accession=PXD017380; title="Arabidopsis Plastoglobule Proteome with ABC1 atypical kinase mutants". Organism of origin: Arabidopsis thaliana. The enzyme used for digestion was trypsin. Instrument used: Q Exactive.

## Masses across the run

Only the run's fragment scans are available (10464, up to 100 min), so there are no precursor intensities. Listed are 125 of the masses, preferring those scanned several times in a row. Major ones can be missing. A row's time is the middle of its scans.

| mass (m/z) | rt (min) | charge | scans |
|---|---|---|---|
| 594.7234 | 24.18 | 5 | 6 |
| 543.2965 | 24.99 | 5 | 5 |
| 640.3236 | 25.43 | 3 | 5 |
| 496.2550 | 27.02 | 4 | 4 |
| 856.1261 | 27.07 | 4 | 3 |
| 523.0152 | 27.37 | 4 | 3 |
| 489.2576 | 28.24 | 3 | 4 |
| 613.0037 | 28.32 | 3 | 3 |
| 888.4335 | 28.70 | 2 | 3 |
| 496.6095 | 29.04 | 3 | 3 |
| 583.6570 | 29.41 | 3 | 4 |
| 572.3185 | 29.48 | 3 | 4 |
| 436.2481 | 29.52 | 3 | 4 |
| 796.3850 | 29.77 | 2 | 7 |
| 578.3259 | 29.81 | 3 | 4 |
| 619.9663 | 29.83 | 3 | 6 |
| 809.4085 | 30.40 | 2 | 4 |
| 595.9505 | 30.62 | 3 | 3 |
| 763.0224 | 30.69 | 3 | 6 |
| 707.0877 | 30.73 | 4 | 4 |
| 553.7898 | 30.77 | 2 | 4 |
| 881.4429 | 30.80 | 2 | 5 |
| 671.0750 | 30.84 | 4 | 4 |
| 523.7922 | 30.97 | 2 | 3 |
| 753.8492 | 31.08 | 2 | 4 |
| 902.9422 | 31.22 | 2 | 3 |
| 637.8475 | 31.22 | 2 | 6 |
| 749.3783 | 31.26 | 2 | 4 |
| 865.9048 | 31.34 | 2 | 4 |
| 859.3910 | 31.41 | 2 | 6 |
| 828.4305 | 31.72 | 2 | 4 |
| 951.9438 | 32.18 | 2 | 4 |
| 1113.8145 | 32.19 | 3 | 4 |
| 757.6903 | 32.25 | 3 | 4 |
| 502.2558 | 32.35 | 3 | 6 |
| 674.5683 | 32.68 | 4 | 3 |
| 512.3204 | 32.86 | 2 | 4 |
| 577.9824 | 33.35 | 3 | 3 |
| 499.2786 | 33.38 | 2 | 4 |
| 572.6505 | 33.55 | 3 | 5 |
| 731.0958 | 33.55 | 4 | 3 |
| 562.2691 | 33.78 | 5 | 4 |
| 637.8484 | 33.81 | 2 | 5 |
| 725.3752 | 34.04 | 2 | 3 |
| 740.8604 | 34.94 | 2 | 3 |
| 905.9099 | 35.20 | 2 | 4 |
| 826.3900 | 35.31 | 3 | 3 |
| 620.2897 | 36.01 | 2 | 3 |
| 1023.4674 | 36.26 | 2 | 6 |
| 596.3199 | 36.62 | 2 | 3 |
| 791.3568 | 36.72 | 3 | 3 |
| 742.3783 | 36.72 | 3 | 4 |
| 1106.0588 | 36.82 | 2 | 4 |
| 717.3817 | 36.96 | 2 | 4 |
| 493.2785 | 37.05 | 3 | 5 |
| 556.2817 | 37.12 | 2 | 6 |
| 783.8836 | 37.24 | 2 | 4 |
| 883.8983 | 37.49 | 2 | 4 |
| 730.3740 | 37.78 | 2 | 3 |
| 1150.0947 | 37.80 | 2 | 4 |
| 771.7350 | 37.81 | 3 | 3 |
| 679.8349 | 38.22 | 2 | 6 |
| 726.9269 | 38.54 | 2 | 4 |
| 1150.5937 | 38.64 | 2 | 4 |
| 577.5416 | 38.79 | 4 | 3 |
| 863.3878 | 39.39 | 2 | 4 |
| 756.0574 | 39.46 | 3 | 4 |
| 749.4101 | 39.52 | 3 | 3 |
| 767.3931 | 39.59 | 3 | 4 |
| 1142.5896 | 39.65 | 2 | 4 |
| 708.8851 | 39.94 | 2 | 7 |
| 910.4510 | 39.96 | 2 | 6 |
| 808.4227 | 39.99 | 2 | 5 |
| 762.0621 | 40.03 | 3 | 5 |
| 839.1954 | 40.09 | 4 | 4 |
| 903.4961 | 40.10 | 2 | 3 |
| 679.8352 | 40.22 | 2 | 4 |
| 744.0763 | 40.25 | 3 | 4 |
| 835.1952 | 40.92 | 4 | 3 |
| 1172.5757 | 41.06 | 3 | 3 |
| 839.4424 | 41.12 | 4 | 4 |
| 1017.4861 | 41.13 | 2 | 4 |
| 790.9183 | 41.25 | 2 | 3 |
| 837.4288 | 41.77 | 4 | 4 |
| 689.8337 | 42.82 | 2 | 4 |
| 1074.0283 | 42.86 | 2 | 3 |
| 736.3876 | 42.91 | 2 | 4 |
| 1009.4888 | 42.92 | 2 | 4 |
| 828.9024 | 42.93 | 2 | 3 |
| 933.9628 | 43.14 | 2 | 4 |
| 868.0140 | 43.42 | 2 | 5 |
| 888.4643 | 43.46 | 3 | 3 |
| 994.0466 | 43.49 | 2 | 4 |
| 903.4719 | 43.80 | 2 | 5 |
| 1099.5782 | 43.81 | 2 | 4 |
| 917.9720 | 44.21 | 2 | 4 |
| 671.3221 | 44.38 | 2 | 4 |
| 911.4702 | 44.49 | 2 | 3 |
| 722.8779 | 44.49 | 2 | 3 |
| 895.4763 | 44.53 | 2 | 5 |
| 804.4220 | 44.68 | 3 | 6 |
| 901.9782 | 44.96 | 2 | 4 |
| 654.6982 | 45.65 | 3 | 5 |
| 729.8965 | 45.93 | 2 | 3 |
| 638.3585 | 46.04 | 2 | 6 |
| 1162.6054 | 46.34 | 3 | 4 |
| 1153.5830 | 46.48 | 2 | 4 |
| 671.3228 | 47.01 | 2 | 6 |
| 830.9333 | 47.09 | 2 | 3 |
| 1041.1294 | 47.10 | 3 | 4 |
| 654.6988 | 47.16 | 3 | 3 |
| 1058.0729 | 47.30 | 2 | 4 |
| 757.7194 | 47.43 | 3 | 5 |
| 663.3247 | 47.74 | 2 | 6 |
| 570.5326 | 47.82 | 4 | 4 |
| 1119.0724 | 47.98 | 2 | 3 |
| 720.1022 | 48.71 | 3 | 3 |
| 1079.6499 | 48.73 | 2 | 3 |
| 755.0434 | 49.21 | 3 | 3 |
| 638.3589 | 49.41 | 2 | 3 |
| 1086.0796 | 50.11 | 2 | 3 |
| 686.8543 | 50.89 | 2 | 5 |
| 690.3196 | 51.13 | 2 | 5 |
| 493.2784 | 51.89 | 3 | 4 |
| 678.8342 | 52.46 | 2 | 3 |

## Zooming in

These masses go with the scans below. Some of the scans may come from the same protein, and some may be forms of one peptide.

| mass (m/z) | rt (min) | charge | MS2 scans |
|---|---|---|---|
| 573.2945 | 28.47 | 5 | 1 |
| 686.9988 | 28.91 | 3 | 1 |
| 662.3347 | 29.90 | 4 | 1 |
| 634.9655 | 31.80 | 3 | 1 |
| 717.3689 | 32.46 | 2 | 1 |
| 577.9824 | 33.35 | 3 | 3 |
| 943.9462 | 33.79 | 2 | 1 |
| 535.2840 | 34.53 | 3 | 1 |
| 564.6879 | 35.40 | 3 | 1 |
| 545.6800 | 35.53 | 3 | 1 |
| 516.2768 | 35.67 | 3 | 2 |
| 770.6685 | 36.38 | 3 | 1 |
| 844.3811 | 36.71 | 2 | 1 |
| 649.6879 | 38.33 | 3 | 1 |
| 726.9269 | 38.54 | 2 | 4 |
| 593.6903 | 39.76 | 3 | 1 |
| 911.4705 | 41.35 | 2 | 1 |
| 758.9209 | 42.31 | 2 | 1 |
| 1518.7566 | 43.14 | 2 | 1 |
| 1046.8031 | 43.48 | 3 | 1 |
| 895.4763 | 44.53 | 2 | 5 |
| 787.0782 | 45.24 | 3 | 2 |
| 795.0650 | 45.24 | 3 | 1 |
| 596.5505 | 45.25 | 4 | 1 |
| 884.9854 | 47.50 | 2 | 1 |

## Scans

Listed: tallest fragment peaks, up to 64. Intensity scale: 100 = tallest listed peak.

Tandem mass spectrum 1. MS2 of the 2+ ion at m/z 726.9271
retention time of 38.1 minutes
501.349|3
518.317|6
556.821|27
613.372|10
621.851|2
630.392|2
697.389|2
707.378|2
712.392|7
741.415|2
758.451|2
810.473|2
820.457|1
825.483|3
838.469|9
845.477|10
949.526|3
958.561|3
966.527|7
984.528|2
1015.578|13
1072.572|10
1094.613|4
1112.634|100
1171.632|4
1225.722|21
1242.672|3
Fragment matches: 501.35 (y4), 556.82 (y10^2+), 613.37 (y11^2+), 630.39 (y5), 741.42 (y6-NH3), 758.45 (y6), 845.48 (y7), 958.56 (y8), 1015.58 (y9), 1094.61 (y10-H2O), 1112.63 (y10), 1225.72 (y11)
Rank 1: VQLPGLSQELLQK - 99%

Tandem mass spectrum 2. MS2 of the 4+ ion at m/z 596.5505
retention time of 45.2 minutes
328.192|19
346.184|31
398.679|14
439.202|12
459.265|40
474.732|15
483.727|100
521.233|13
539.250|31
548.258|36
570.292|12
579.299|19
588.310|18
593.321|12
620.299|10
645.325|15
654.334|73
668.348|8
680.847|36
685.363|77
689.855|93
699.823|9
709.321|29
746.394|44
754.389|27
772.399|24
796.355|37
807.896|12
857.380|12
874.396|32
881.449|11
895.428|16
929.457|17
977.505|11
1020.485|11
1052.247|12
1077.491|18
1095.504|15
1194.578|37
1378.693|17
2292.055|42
Fragment matches: 328.19 (b3), 346.18 (y3), 398.68 (y7^2+), 439.20 (y8-H2O^2+), 459.27 (y4), 474.73 (y9-H2O^2+), 483.73 (y9^2+), 539.25 (y10-H2O^2+), 548.26 (y10^2+), 620.30 (b5), 645.33 (y12-H2O^2+), 654.33 (y12^2+), 680.85 (y13-H2O^2+), 689.86 (y13^2+), 709.32 (y6), 746.39 (y14^2+), 796.36 (y7), 874.40 (b8-H2O), 895.43 (y8), 1077.49 (y10-H2O), 1095.50 (y10), 1194.58 (y11), 1378.69 (y13)
Rank 1: VDLYENGTIAIVEAVSPELGNR, carrying an aluminium ion in place of three protons (+23.958 Da) at an undetermined site - 90%

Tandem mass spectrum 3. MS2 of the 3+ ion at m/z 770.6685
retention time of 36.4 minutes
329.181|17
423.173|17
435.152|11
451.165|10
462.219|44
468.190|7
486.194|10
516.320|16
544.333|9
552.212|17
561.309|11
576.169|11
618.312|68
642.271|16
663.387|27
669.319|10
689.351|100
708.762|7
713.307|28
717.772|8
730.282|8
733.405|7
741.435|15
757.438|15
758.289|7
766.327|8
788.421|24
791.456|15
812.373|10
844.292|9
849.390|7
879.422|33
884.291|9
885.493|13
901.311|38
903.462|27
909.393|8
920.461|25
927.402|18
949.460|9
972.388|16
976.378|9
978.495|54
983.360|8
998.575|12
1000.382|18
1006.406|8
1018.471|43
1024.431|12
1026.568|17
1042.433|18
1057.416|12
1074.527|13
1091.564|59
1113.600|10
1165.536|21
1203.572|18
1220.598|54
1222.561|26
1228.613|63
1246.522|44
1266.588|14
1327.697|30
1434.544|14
Fragment matches: 329.18 (y3-H2O), 423.17 (b3), 462.22 (y4), 552.21 (b4), 618.31 (y6), 689.35 (y7), 788.42 (y8), 909.39 (y9-H2O), 927.40 (y9), 1024.43 (y10-H2O), 1042.43 (y10)
Rank 1: FQM(ox)EPNTGVTFDDVAGVDEAK with an aluminium ion in place of three protons (+23.958 Da) (unlocalised) - 40%; or something unlisted - 60%

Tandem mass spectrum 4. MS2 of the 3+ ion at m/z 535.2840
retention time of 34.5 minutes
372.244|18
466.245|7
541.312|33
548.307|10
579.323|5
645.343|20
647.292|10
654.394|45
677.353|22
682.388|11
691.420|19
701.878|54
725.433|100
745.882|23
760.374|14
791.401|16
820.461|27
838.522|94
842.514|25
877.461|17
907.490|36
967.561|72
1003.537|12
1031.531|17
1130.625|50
Fragment matches: 466.25 (internal ALSH(cam)), 541.31 (y4), 654.39 (y5), 725.43 (y6), 745.88 (y13^2+), 838.52 (y7), 967.56 (y8), 1130.63 (y9)
Rank 1: LSDSAYEIALSH(cam)IK - 65%; or LSDSAYEIALSHIK(cam) - 5%; or something unlisted - 30%

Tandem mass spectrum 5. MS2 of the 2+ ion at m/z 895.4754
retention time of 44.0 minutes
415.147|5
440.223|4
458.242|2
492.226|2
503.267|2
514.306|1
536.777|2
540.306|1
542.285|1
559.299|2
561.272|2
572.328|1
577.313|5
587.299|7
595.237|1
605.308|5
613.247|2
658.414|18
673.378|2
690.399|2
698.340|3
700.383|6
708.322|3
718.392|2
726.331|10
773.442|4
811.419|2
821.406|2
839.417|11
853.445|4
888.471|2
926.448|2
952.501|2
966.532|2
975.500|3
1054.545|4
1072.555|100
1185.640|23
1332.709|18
Fragment matches: 415.15 (internal PSDD), 458.24 (b4), 536.78 (y10^2+), 577.31 (a5), 587.30 (b5-H2O), 605.31 (b5), 613.25 (internal PSDDPT), 658.41 (y6), 690.40 (a6), 700.38 (b6-H2O), 718.39 (b6), 773.44 (y7), 888.47 (y8), 975.50 (y9), 1054.55 (y10-H2O), 1072.56 (y10), 1185.64 (y11), 1332.71 (y12)
Rank 1: GLTWFIPSDDPTLISK - 90%

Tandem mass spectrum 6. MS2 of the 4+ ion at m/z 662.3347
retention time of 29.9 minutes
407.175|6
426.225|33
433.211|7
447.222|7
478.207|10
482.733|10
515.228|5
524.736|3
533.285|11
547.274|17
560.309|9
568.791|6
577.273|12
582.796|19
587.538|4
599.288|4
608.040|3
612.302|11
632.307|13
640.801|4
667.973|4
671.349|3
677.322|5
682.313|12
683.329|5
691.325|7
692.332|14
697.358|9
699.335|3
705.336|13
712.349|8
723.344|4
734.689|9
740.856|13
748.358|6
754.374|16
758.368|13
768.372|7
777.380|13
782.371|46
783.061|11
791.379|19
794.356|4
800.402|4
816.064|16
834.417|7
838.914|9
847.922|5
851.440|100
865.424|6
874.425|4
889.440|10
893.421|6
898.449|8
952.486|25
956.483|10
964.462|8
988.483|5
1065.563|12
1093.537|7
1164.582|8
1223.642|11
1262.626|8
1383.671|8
Fragment matches: 426.23 (y8^2+), 478.21 (internal PGHDA), 533.29 (y10^2+), 547.27 (b10^2+), 560.31 (y5), 577.27 (internal PGHDAV), 582.80 (b11^2+), 587.54 (y22^4+), 599.29 (b17^3+), 612.30 (y23^4+), 671.35 (b6), 683.33 (y13-H2O^2+), 692.33 (y13^2+), 697.36 (y6), 712.35 (b13^2+), 734.69 (b21^3+), 740.86 (b14^2+), 754.37 (y7), 758.37 (b22^3+), 768.37 (y15-H2O^2+), 777.38 (y15^2+), 782.37 (b7-H2O), 783.06 (y22^3+), 791.38 (b15^2+), 800.40 (b7), 816.06 (y23^3+), 834.42 (y8-NH3), 838.91 (b16-H2O^2+), 847.92 (b16^2+), 851.44 (y8), 865.42 (y17-H2O^2+), 874.43 (y17^2+), 889.44 (b17-H2O^2+), 898.45 (b17^2+), 952.49 (y9), 956.48 (b9), 988.48 (y19^2+), 1065.56 (y10), 1093.54 (b10), 1164.58 (b11), 1223.64 (y12), 1383.67 (y13)
Rank 1: SLVAYHEVGHAVC(cam)GTLTPGHDAVQK - 99%

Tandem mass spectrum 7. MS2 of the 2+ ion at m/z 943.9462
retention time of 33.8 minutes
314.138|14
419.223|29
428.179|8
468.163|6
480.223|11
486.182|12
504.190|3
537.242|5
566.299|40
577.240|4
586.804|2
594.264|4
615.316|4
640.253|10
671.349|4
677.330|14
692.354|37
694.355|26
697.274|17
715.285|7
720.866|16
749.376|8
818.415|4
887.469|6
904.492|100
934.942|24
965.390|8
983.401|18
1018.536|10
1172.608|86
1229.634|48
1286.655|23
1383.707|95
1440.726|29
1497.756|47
Fragment matches: 419.22 (y4), 480.22 (internal PGGPGN), 486.18 (b7-H2O), 504.19 (b7), 566.30 (y5), 586.80 (y11^2+), 615.32 (y12^2+), 640.25 (b9-H2O), 671.35 (internal PLQFGQ), 677.33 (y6-NH3), 692.35 (y14^2+), 694.36 (y6), 697.27 (b10-H2O), 715.29 (b10), 720.87 (y15^2+), 749.38 (y16^2+), 887.47 (y8-NH3), 904.49 (y8), 934.94 (prec-H2O^2+), 965.39 (b13-H2O), 983.40 (b13), 1018.54 (y9), 1172.61 (y11), 1229.63 (y12), 1286.66 (y13), 1383.71 (y14), 1440.73 (y15), 1497.76 (y16)
Rank 1: SGGGMGGPGGPGNPLQFGQSK - 99%

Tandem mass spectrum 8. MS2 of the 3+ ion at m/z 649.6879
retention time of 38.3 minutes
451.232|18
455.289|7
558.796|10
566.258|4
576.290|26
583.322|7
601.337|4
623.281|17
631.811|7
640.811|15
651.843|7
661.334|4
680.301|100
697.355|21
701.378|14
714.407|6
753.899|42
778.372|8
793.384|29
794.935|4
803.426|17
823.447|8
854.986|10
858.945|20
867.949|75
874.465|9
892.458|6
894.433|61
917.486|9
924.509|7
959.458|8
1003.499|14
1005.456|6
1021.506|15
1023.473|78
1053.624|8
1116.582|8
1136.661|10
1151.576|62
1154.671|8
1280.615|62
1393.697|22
Fragment matches: 451.23 (y3), 455.29 (internal EVLL), 566.26 (y4), 576.29 (y10^2+), 623.28 (y5), 631.81 (y11-H2O^2+), 640.81 (y11^2+), 680.30 (y6), 697.36 (y12^2+), 753.90 (y13^2+), 793.38 (y7), 803.43 (y14^2+), 858.95 (y15-H2O^2+), 867.95 (y15^2+), 894.43 (y8), 917.49 (y16^2+), 1005.46 (y9-H2O), 1023.47 (y9), 1053.62 (b9), 1136.66 (b10-H2O), 1151.58 (y10), 1154.67 (b10), 1280.62 (y11), 1393.70 (y12)
Rank 1: LVEVLLEKETIGGDEFR - 99%

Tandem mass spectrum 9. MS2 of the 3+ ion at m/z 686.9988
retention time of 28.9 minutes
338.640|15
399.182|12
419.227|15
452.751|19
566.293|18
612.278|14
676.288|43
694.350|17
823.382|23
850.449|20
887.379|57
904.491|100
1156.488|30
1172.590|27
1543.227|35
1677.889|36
Compared with scan 7, this peptide measures about 172.10 Da heavier. The peaks in common include scan 7's y4, y5, y6, y8 and y11. Moved by the same mass: scan 7's b7 to 676.29 (b8 here), b10 to 887.38 (b11 here).
Fragment matches: 338.64 (b8^2+), 419.23 (y4), 452.75 (y8^2+), 566.29 (y5), 676.29 (b8), 694.35 (y6), 823.38 (b11-CH4SO), 887.38 (b11), 904.49 (y8), 1172.59 (y11)
Rank 1: RSGGGM(ox)GGPGGPGNPLQFGQSK - 90%

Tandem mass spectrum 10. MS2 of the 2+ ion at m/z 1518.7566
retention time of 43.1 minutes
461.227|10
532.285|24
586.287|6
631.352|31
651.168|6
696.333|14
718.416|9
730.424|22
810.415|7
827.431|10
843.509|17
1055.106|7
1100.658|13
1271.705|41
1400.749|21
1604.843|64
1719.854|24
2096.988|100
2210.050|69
Fragment matches: 532.29 (y5), 586.29 (b5), 631.35 (y6), 696.33 (b6-H2O), 730.42 (y7), 810.42 (b7-NH3), 827.43 (b7), 843.51 (y8), 1100.66 (y11), 1271.71 (y13), 1400.75 (y14), 1604.84 (y16), 1719.85 (y17), 2096.99 (y20), 2210.05 (y21)
Rank 1: EQTLNQLLTEM(ox)DGFEGNTGVIVVAATNR - 90%

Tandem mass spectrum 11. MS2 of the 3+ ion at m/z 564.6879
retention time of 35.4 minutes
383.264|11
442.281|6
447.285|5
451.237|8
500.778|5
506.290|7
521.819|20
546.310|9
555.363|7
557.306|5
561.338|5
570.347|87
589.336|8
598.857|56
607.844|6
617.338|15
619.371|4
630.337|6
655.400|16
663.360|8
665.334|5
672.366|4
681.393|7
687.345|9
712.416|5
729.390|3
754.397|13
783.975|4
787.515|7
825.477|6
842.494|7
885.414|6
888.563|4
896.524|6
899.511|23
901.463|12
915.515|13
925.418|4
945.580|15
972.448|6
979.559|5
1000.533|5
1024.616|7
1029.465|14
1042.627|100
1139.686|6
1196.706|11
Fragment matches: 383.26 (b4), 521.82 (y10^2+), 561.34 (y11-H2O^2+), 570.35 (y11^2+), 598.86 (y12^2+), 655.40 (y13^2+), 787.52 (y7), 888.56 (y8), 945.58 (y9), 1024.62 (y10-H2O), 1042.63 (y10), 1139.69 (y11), 1196.71 (y12)
Rank 1: GVLLIGPPGTGK(cam)TLLAK - 35%; or something unlisted - 65%

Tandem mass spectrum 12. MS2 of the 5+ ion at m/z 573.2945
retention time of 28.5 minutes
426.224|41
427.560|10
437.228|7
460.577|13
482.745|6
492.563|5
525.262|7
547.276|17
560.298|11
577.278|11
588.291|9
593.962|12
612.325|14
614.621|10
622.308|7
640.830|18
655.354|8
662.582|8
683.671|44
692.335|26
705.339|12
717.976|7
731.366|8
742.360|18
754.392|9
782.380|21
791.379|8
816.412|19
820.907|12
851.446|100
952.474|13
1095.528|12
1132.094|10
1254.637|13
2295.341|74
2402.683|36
Fragment matches: 426.22 (y8^2+), 460.58 (b13^3+), 560.30 (y5), 577.28 (internal PGHDAV), 612.33 (y12^2+), 692.34 (y13^2+), 731.37 (b14-NH3^2+), 754.39 (y7), 851.45 (y8), 952.47 (y9)
Rank 1: SKSLVAYHEVGHAVC(cam)GTLTPGHDAVQK selected as M+1 - 90%

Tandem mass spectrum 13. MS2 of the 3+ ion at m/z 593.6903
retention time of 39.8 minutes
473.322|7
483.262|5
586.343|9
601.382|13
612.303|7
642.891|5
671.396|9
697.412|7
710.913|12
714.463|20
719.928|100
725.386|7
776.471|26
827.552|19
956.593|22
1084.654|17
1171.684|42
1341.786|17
Compared with scan 1, the neutral mass is about 326.21 Da heavier. Shifted by that mass: that scan's y4 to 827.55 (y6 here), y5 to 956.59 (y7 here), y6 to 1084.65 (y8 here), y7 to 1171.68 (y9 here), y9 to 1341.79 (y11 here).
Fragment matches: 473.32 (y3), 483.26 (internal PGLSQ), 586.34 (y9^2+), 601.38 (y4), 612.30 (internal PGLSQE), 642.89 (y10^2+), 671.40 (y11^2+), 710.91 (y12-H2O^2+), 714.46 (y5), 719.93 (y12^2+), 776.47 (y13^2+), 827.55 (y6), 956.59 (y7), 1084.65 (y8), 1171.68 (y9), 1341.79 (y11)
Rank 1: VQLPGLSQELLQK(cam)LR - 70%; or something unlisted - 30%

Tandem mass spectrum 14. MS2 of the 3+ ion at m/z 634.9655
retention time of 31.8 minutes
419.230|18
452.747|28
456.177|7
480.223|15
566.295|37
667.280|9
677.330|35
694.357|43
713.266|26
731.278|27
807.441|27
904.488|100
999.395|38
Relative to scan 7, the neutral mass is about 16.00 Da heavier. The peaks in common include scan 7's y4, y5, y6 and y8. Moved by the same mass: scan 7's b10 to 731.28, b13 to 999.40.
Fragment matches: 419.23 (y4), 452.75 (y8^2+), 480.22 (internal PGGPGN), 566.30 (y5), 667.28 (b10-CH4SO), 677.33 (y6-NH3), 694.36 (y6), 713.27 (b10-H2O), 731.28 (b10), 807.44 (y7), 904.49 (y8), 999.40 (b13)
Rank 1: SGGGM(ox)GGPGGPGNPLQFGQSK - 90%

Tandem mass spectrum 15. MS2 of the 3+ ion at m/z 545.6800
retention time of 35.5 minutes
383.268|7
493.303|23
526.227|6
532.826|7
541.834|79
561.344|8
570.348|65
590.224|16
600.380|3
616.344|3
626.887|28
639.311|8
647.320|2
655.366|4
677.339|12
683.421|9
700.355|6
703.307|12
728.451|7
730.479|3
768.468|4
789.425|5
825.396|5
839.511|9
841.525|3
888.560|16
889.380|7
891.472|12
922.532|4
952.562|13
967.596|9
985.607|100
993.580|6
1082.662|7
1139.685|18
Fragment matches: 383.27 (b4), 493.30 (y10^2+), 532.83 (y11-H2O^2+), 541.83 (y11^2+), 561.34 (y12-H2O^2+), 570.35 (y12^2+), 626.89 (y13^2+), 683.42 (y14^2+), 730.48 (y7), 888.56 (y9), 967.60 (y10-H2O), 985.61 (y10), 1082.66 (y11), 1139.69 (y12)
Rank 1: GVLLIGPPGTGKTLLAK - 90%

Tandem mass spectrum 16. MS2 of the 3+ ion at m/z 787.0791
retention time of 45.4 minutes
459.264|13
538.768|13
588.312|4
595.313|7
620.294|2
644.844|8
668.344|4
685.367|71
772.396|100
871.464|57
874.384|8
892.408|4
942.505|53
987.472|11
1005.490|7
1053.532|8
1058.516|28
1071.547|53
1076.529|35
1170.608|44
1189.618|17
Compared with scan 2, this peptide measures about 23.96 Da lighter. The peaks in common include scan 2's b5 and y4. Moved by the same mass: scan 2's y6 to 685.37, y7 to 772.40, y8 to 871.46, y10 to 1071.55, y11 to 1170.61.
Fragment matches: 459.26 (y4), 588.31 (y5), 620.29 (b5), 668.34 (y6-NH3), 685.37 (y6), 772.40 (y7), 871.46 (y8), 892.41 (b8), 942.51 (y9), 987.47 (b9-H2O), 1005.49 (b9), 1053.53 (y10-H2O), 1058.52 (b10-H2O), 1071.55 (y10), 1076.53 (b10), 1170.61 (y11), 1189.62 (b11)
Rank 1: VDLYENGTIAIVEAVSPELGNR - 99%

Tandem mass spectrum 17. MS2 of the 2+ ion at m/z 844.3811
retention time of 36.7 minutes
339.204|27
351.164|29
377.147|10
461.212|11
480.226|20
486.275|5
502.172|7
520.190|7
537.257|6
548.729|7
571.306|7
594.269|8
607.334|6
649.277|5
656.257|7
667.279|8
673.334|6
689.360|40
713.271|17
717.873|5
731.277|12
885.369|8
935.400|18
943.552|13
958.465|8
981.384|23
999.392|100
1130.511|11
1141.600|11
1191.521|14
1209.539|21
Against scan 14, the neutral mass is about 215.13 Da lighter. Shared peaks include that scan's b10 and b13. Moved by the same mass: that scan's y5 to 351.16 (y3 here), y8 to 689.36 (y6 here).
Fragment matches: 339.20 (internal PLQ), 351.16 (y3), 461.21 (y4-H2O), 502.17 (b7-H2O), 520.19 (b7), 656.26 (b9-H2O), 667.28 (b10-CH4SO), 689.36 (y6), 713.27 (b10-H2O), 731.28 (b10), 885.37 (b12), 935.40 (b13-CH4SO), 981.38 (b13-H2O), 999.39 (b13), 1191.52 (b15-H2O), 1209.54 (b15)
Rank 1: SGGGM(ox)GGPGGPGNPLQFGQ - 80%; or SGGGMGGP(ox)GGPGNPLQFGQ - 5%

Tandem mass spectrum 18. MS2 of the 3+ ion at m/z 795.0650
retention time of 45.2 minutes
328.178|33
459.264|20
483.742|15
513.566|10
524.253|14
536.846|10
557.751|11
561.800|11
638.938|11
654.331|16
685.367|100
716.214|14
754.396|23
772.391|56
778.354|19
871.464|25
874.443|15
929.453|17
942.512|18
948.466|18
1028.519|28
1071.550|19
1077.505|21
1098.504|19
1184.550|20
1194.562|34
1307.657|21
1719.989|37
Fragment matches: 459.26 (y4), 654.33 (y12^2+), 685.37 (y6), 754.40 (y7-H2O), 772.39 (y7), 871.46 (y8), 942.51 (y9), 1028.52 (y19^2+), 1077.51 (y10-H2O), 1194.56 (y11), 1307.66 (y12)
Rank 1: VDLYENGTIAIVEAVSPELGNR and an aluminium ion in place of three protons (+23.958 Da), position not fixed by the fragments - 40%; or something unlisted - 60%

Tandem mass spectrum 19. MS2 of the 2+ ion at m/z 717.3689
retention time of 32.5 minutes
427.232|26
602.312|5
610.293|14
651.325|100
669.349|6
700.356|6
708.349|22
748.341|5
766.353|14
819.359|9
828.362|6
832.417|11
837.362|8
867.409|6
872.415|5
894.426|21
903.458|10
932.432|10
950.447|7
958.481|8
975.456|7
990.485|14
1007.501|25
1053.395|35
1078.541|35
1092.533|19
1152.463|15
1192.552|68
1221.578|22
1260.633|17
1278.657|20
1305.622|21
Fragment matches: 427.23 (y4), 602.31 (b6), 669.35 (y6), 748.34 (b7-NH3), 832.42 (y7), 894.43 (b8), 903.46 (y8), 990.49 (y9), 1007.50 (b9), 1078.54 (b10), 1192.55 (y11), 1260.63 (b12-H2O), 1278.66 (b12), 1305.62 (y12)
Rank 1: KLSDSAYEIALSH - 99%

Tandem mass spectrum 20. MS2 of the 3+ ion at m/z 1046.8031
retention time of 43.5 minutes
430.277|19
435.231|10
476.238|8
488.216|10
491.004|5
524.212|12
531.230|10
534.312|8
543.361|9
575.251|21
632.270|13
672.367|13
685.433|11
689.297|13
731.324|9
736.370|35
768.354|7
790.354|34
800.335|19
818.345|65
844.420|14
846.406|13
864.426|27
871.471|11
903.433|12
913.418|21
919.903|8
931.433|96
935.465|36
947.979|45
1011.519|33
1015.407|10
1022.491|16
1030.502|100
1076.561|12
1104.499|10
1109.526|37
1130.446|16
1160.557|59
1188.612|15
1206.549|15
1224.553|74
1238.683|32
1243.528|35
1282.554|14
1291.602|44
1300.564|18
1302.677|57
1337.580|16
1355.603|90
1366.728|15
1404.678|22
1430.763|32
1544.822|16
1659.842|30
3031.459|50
Fragment matches: 435.23 (y3), 534.31 (y4), 575.25 (b5-H2O), 672.37 (y6-CH4SO), 736.37 (y6), 846.41 (y7-H2O), 864.43 (y7), 935.47 (y8), 1015.41 (b9), 1022.49 (y9), 1109.53 (y10), 1130.45 (b10), 1160.56 (y11-CH4SO), 1206.55 (y11-H2O), 1224.55 (y11), 1243.53 (b11), 1282.55 (b12-H2O), 1291.60 (y12-CH4SO), 1300.56 (b12), 1337.58 (y12-H2O), 1355.60 (y12), 1404.68 (y13-CH4SO)
Rank 1: QM(diox)VTTFGMSDIGPWSLMDSSAQSDVIM(ox)R - 30%; or something unlisted - 70%

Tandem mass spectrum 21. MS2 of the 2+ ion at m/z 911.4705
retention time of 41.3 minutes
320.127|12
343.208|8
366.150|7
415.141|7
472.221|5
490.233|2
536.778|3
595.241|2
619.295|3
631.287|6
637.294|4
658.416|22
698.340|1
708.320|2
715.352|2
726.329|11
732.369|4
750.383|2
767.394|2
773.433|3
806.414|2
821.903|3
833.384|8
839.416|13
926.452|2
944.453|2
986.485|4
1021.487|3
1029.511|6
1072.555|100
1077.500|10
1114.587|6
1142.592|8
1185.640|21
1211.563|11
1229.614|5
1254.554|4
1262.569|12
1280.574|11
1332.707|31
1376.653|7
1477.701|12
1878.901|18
Fragment matches: 320.13 (internal TW(diox)), 472.22 (b4-H2O), 490.23 (b4), 536.78 (y10^2+), 619.30 (b5-H2O), 637.29 (b5), 658.42 (y6), 732.37 (b6-H2O), 750.38 (b6), 773.43 (y7), 1072.56 (y10), 1185.64 (y11), 1332.71 (y12)
Rank 1: GLTW(diox)FIPSDDPTLISK - 40%; or something unlisted - 60%

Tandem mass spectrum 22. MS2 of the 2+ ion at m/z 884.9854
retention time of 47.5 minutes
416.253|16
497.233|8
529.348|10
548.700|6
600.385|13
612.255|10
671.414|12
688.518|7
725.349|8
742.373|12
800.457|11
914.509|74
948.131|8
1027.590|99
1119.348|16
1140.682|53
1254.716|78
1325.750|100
Fragment matches: 497.23 (b6-H2O), 529.35 (y5), 600.39 (y6), 612.26 (b7-NH3), 671.41 (y7), 725.35 (b8-NH3), 742.37 (b8), 800.46 (y8), 914.51 (y9), 1027.59 (y10), 1140.68 (y11), 1254.72 (y12), 1325.75 (y13)
Rank 1: SGADLANLLNEAAILAGR - 99%

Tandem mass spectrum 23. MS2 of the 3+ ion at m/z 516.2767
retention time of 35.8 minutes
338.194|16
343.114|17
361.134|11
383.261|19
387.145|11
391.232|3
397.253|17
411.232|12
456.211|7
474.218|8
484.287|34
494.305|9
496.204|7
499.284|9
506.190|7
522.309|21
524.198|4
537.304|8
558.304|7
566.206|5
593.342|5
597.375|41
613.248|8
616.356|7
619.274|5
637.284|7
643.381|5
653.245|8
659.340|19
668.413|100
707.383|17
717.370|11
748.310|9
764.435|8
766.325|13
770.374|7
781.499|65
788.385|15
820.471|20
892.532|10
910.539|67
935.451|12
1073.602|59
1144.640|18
Fragment matches: 361.13 (internal SDSA), 397.25 (y3), 411.23 (y11^3+), 456.21 (b5-H2O), 474.22 (b5), 484.29 (y4), 537.30 (y9^2+), 597.38 (y5), 619.27 (b6-H2O), 637.28 (b6), 668.41 (y6), 717.37 (y13^2+), 748.31 (b7-H2O), 766.33 (b7), 781.50 (y7), 892.53 (y8-H2O), 910.54 (y8), 1073.60 (y9), 1144.64 (y10)
Rank 1: LSDSAYEIALSHIK - 99%

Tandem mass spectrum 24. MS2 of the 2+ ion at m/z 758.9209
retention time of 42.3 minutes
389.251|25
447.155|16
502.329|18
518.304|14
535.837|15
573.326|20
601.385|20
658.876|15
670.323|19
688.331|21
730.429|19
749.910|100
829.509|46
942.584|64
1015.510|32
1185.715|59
Fragment matches: 447.16 (b4), 502.33 (y4), 535.84 (y9^2+), 601.39 (y5), 658.88 (y11^2+), 670.32 (b6-H2O), 688.33 (b6), 730.43 (y6), 749.91 (prec-H2O^2+), 829.51 (y7), 942.58 (y8), 1015.51 (b9), 1185.72 (y10)
Rank 1: EAMDKLVEVLLEK - 99%

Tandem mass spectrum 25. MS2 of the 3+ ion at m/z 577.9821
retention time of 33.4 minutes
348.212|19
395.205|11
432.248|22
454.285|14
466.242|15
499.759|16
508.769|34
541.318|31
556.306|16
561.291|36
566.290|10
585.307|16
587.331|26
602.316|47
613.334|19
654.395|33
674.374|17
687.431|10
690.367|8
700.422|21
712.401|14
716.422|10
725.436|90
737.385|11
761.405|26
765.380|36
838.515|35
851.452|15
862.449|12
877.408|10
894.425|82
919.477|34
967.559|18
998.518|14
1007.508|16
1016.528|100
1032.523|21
Relative to scan 19, this peptide measures about 298.20 Da heavier. Recurring here: scan 19's b6, b8 and b9. Shifted by that mass: scan 19's y4 to 725.44 (y6 here), y6 to 967.56 (y8 here).
Fragment matches: 395.21 (internal LSH(cam)), 454.29 (y3), 466.24 (internal ALSH(cam)), 541.32 (y4), 602.32 (b6), 654.40 (y5), 725.44 (y6), 737.39 (a7), 765.38 (b7), 838.52 (y7), 894.43 (b8), 967.56 (y8), 1007.51 (b9)
Rank 1: KLSDSAYEIALSH(cam)IK - 65%; or KLSDSAYEIALSHIK(cam) - 5%; or something unlisted - 30%

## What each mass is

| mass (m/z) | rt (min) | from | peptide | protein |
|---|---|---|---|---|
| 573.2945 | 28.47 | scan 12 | SKSLVAYHEVGHAVC(cam)GTLTPGHDAVQK selected as M+1 | FTSH2 |
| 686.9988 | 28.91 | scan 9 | RSGGGM(ox)GGPGGPGNPLQFGQSK | FTSH2 |
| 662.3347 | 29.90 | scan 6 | SLVAYHEVGHAVC(cam)GTLTPGHDAVQK | FTSH2 |
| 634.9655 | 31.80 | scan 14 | SGGGM(ox)GGPGGPGNPLQFGQSK | FTSH2 |
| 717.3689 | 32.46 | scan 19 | KLSDSAYEIALSH | FTSH2 |
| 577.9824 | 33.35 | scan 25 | KLSDSAYEIALSH(cam)IK (uncertain) | FTSH2, if the peptide is right |
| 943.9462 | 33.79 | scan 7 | SGGGMGGPGGPGNPLQFGQSK | FTSH2 |
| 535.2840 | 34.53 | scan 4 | LSDSAYEIALSH(cam)IK (uncertain) | FTSH2, if the peptide is right |
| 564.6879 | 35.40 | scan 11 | GVLLIGPPGTGK(cam)TLLAK (only a guess) | FTSH2, if the peptide is right |
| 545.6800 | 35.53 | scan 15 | GVLLIGPPGTGKTLLAK | FTSH2 |
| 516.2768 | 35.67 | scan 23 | LSDSAYEIALSHIK | FTSH2 |
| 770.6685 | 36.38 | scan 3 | FQM(ox)EPNTGVTFDDVAGVDEAK + an aluminium ion in place of three protons (+23.958 Da) (site open) (only a guess) | FTSH2 (or a close relative), if the peptide is right |
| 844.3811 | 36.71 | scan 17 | SGGGM(ox)GGPGGPGNPLQFGQ (site uncertain) | FTSH2 |
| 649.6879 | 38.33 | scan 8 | LVEVLLEKETIGGDEFR | FTSH2 |
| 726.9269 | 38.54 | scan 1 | VQLPGLSQELLQK | FTSH2 (or a close relative) |
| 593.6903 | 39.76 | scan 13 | VQLPGLSQELLQK(cam)LR (uncertain) | FTSH2 (or a close relative), if the peptide is right |
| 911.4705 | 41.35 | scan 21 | GLTW(diox)FIPSDDPTLISK (only a guess) | FTSH2 (or a close relative), if the peptide is right |
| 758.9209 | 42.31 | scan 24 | EAMDKLVEVLLEK | FTSH2 |
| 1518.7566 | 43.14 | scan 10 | EQTLNQLLTEM(ox)DGFEGNTGVIVVAATNR | FTSH2 (or a close relative) |
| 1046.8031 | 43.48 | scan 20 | QM(diox)VTTFGMSDIGPWSLMDSSAQSDVIM(ox)R (only a guess) | FTSH2, if the peptide is right |
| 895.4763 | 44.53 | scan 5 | GLTWFIPSDDPTLISK | FTSH2 (or a close relative) |
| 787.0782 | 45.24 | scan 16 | VDLYENGTIAIVEAVSPELGNR | FTSH2 (or a close relative) |
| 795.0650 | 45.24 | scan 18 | VDLYENGTIAIVEAVSPELGNR, carrying an aluminium ion in place of three protons (+23.958 Da) at an undetermined site (only a guess) | FTSH2 (or a close relative), if the peptide is right |
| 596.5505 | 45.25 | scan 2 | VDLYENGTIAIVEAVSPELGNR plus an aluminium ion in place of three protons (+23.958 Da), site not determined | FTSH2 (or a close relative) |
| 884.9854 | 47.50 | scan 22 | SGADLANLLNEAAILAGR | FTSH2 (or a close relative) |

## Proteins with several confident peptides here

- Scans 1, 2, 5, 6, 7, 8, 9, 10, 12, 14, 15, 16, 17, 19, 22, 23 and 24: 15 peptides of ATP-dependent zinc metalloprotease FTSH 2, chloroplastic (FTSH2, O80860). These scans cover residues 109-130, 136-148, 192-213, 262-278, 347-374, 432-449, 481-507, 518-533, 624-638 and 642-663 of its 695 residues. 5 of the peptides could also come from a close relative. Scans 3, 4, 11, 13, 18, 20, 21 and 25 may belong here too.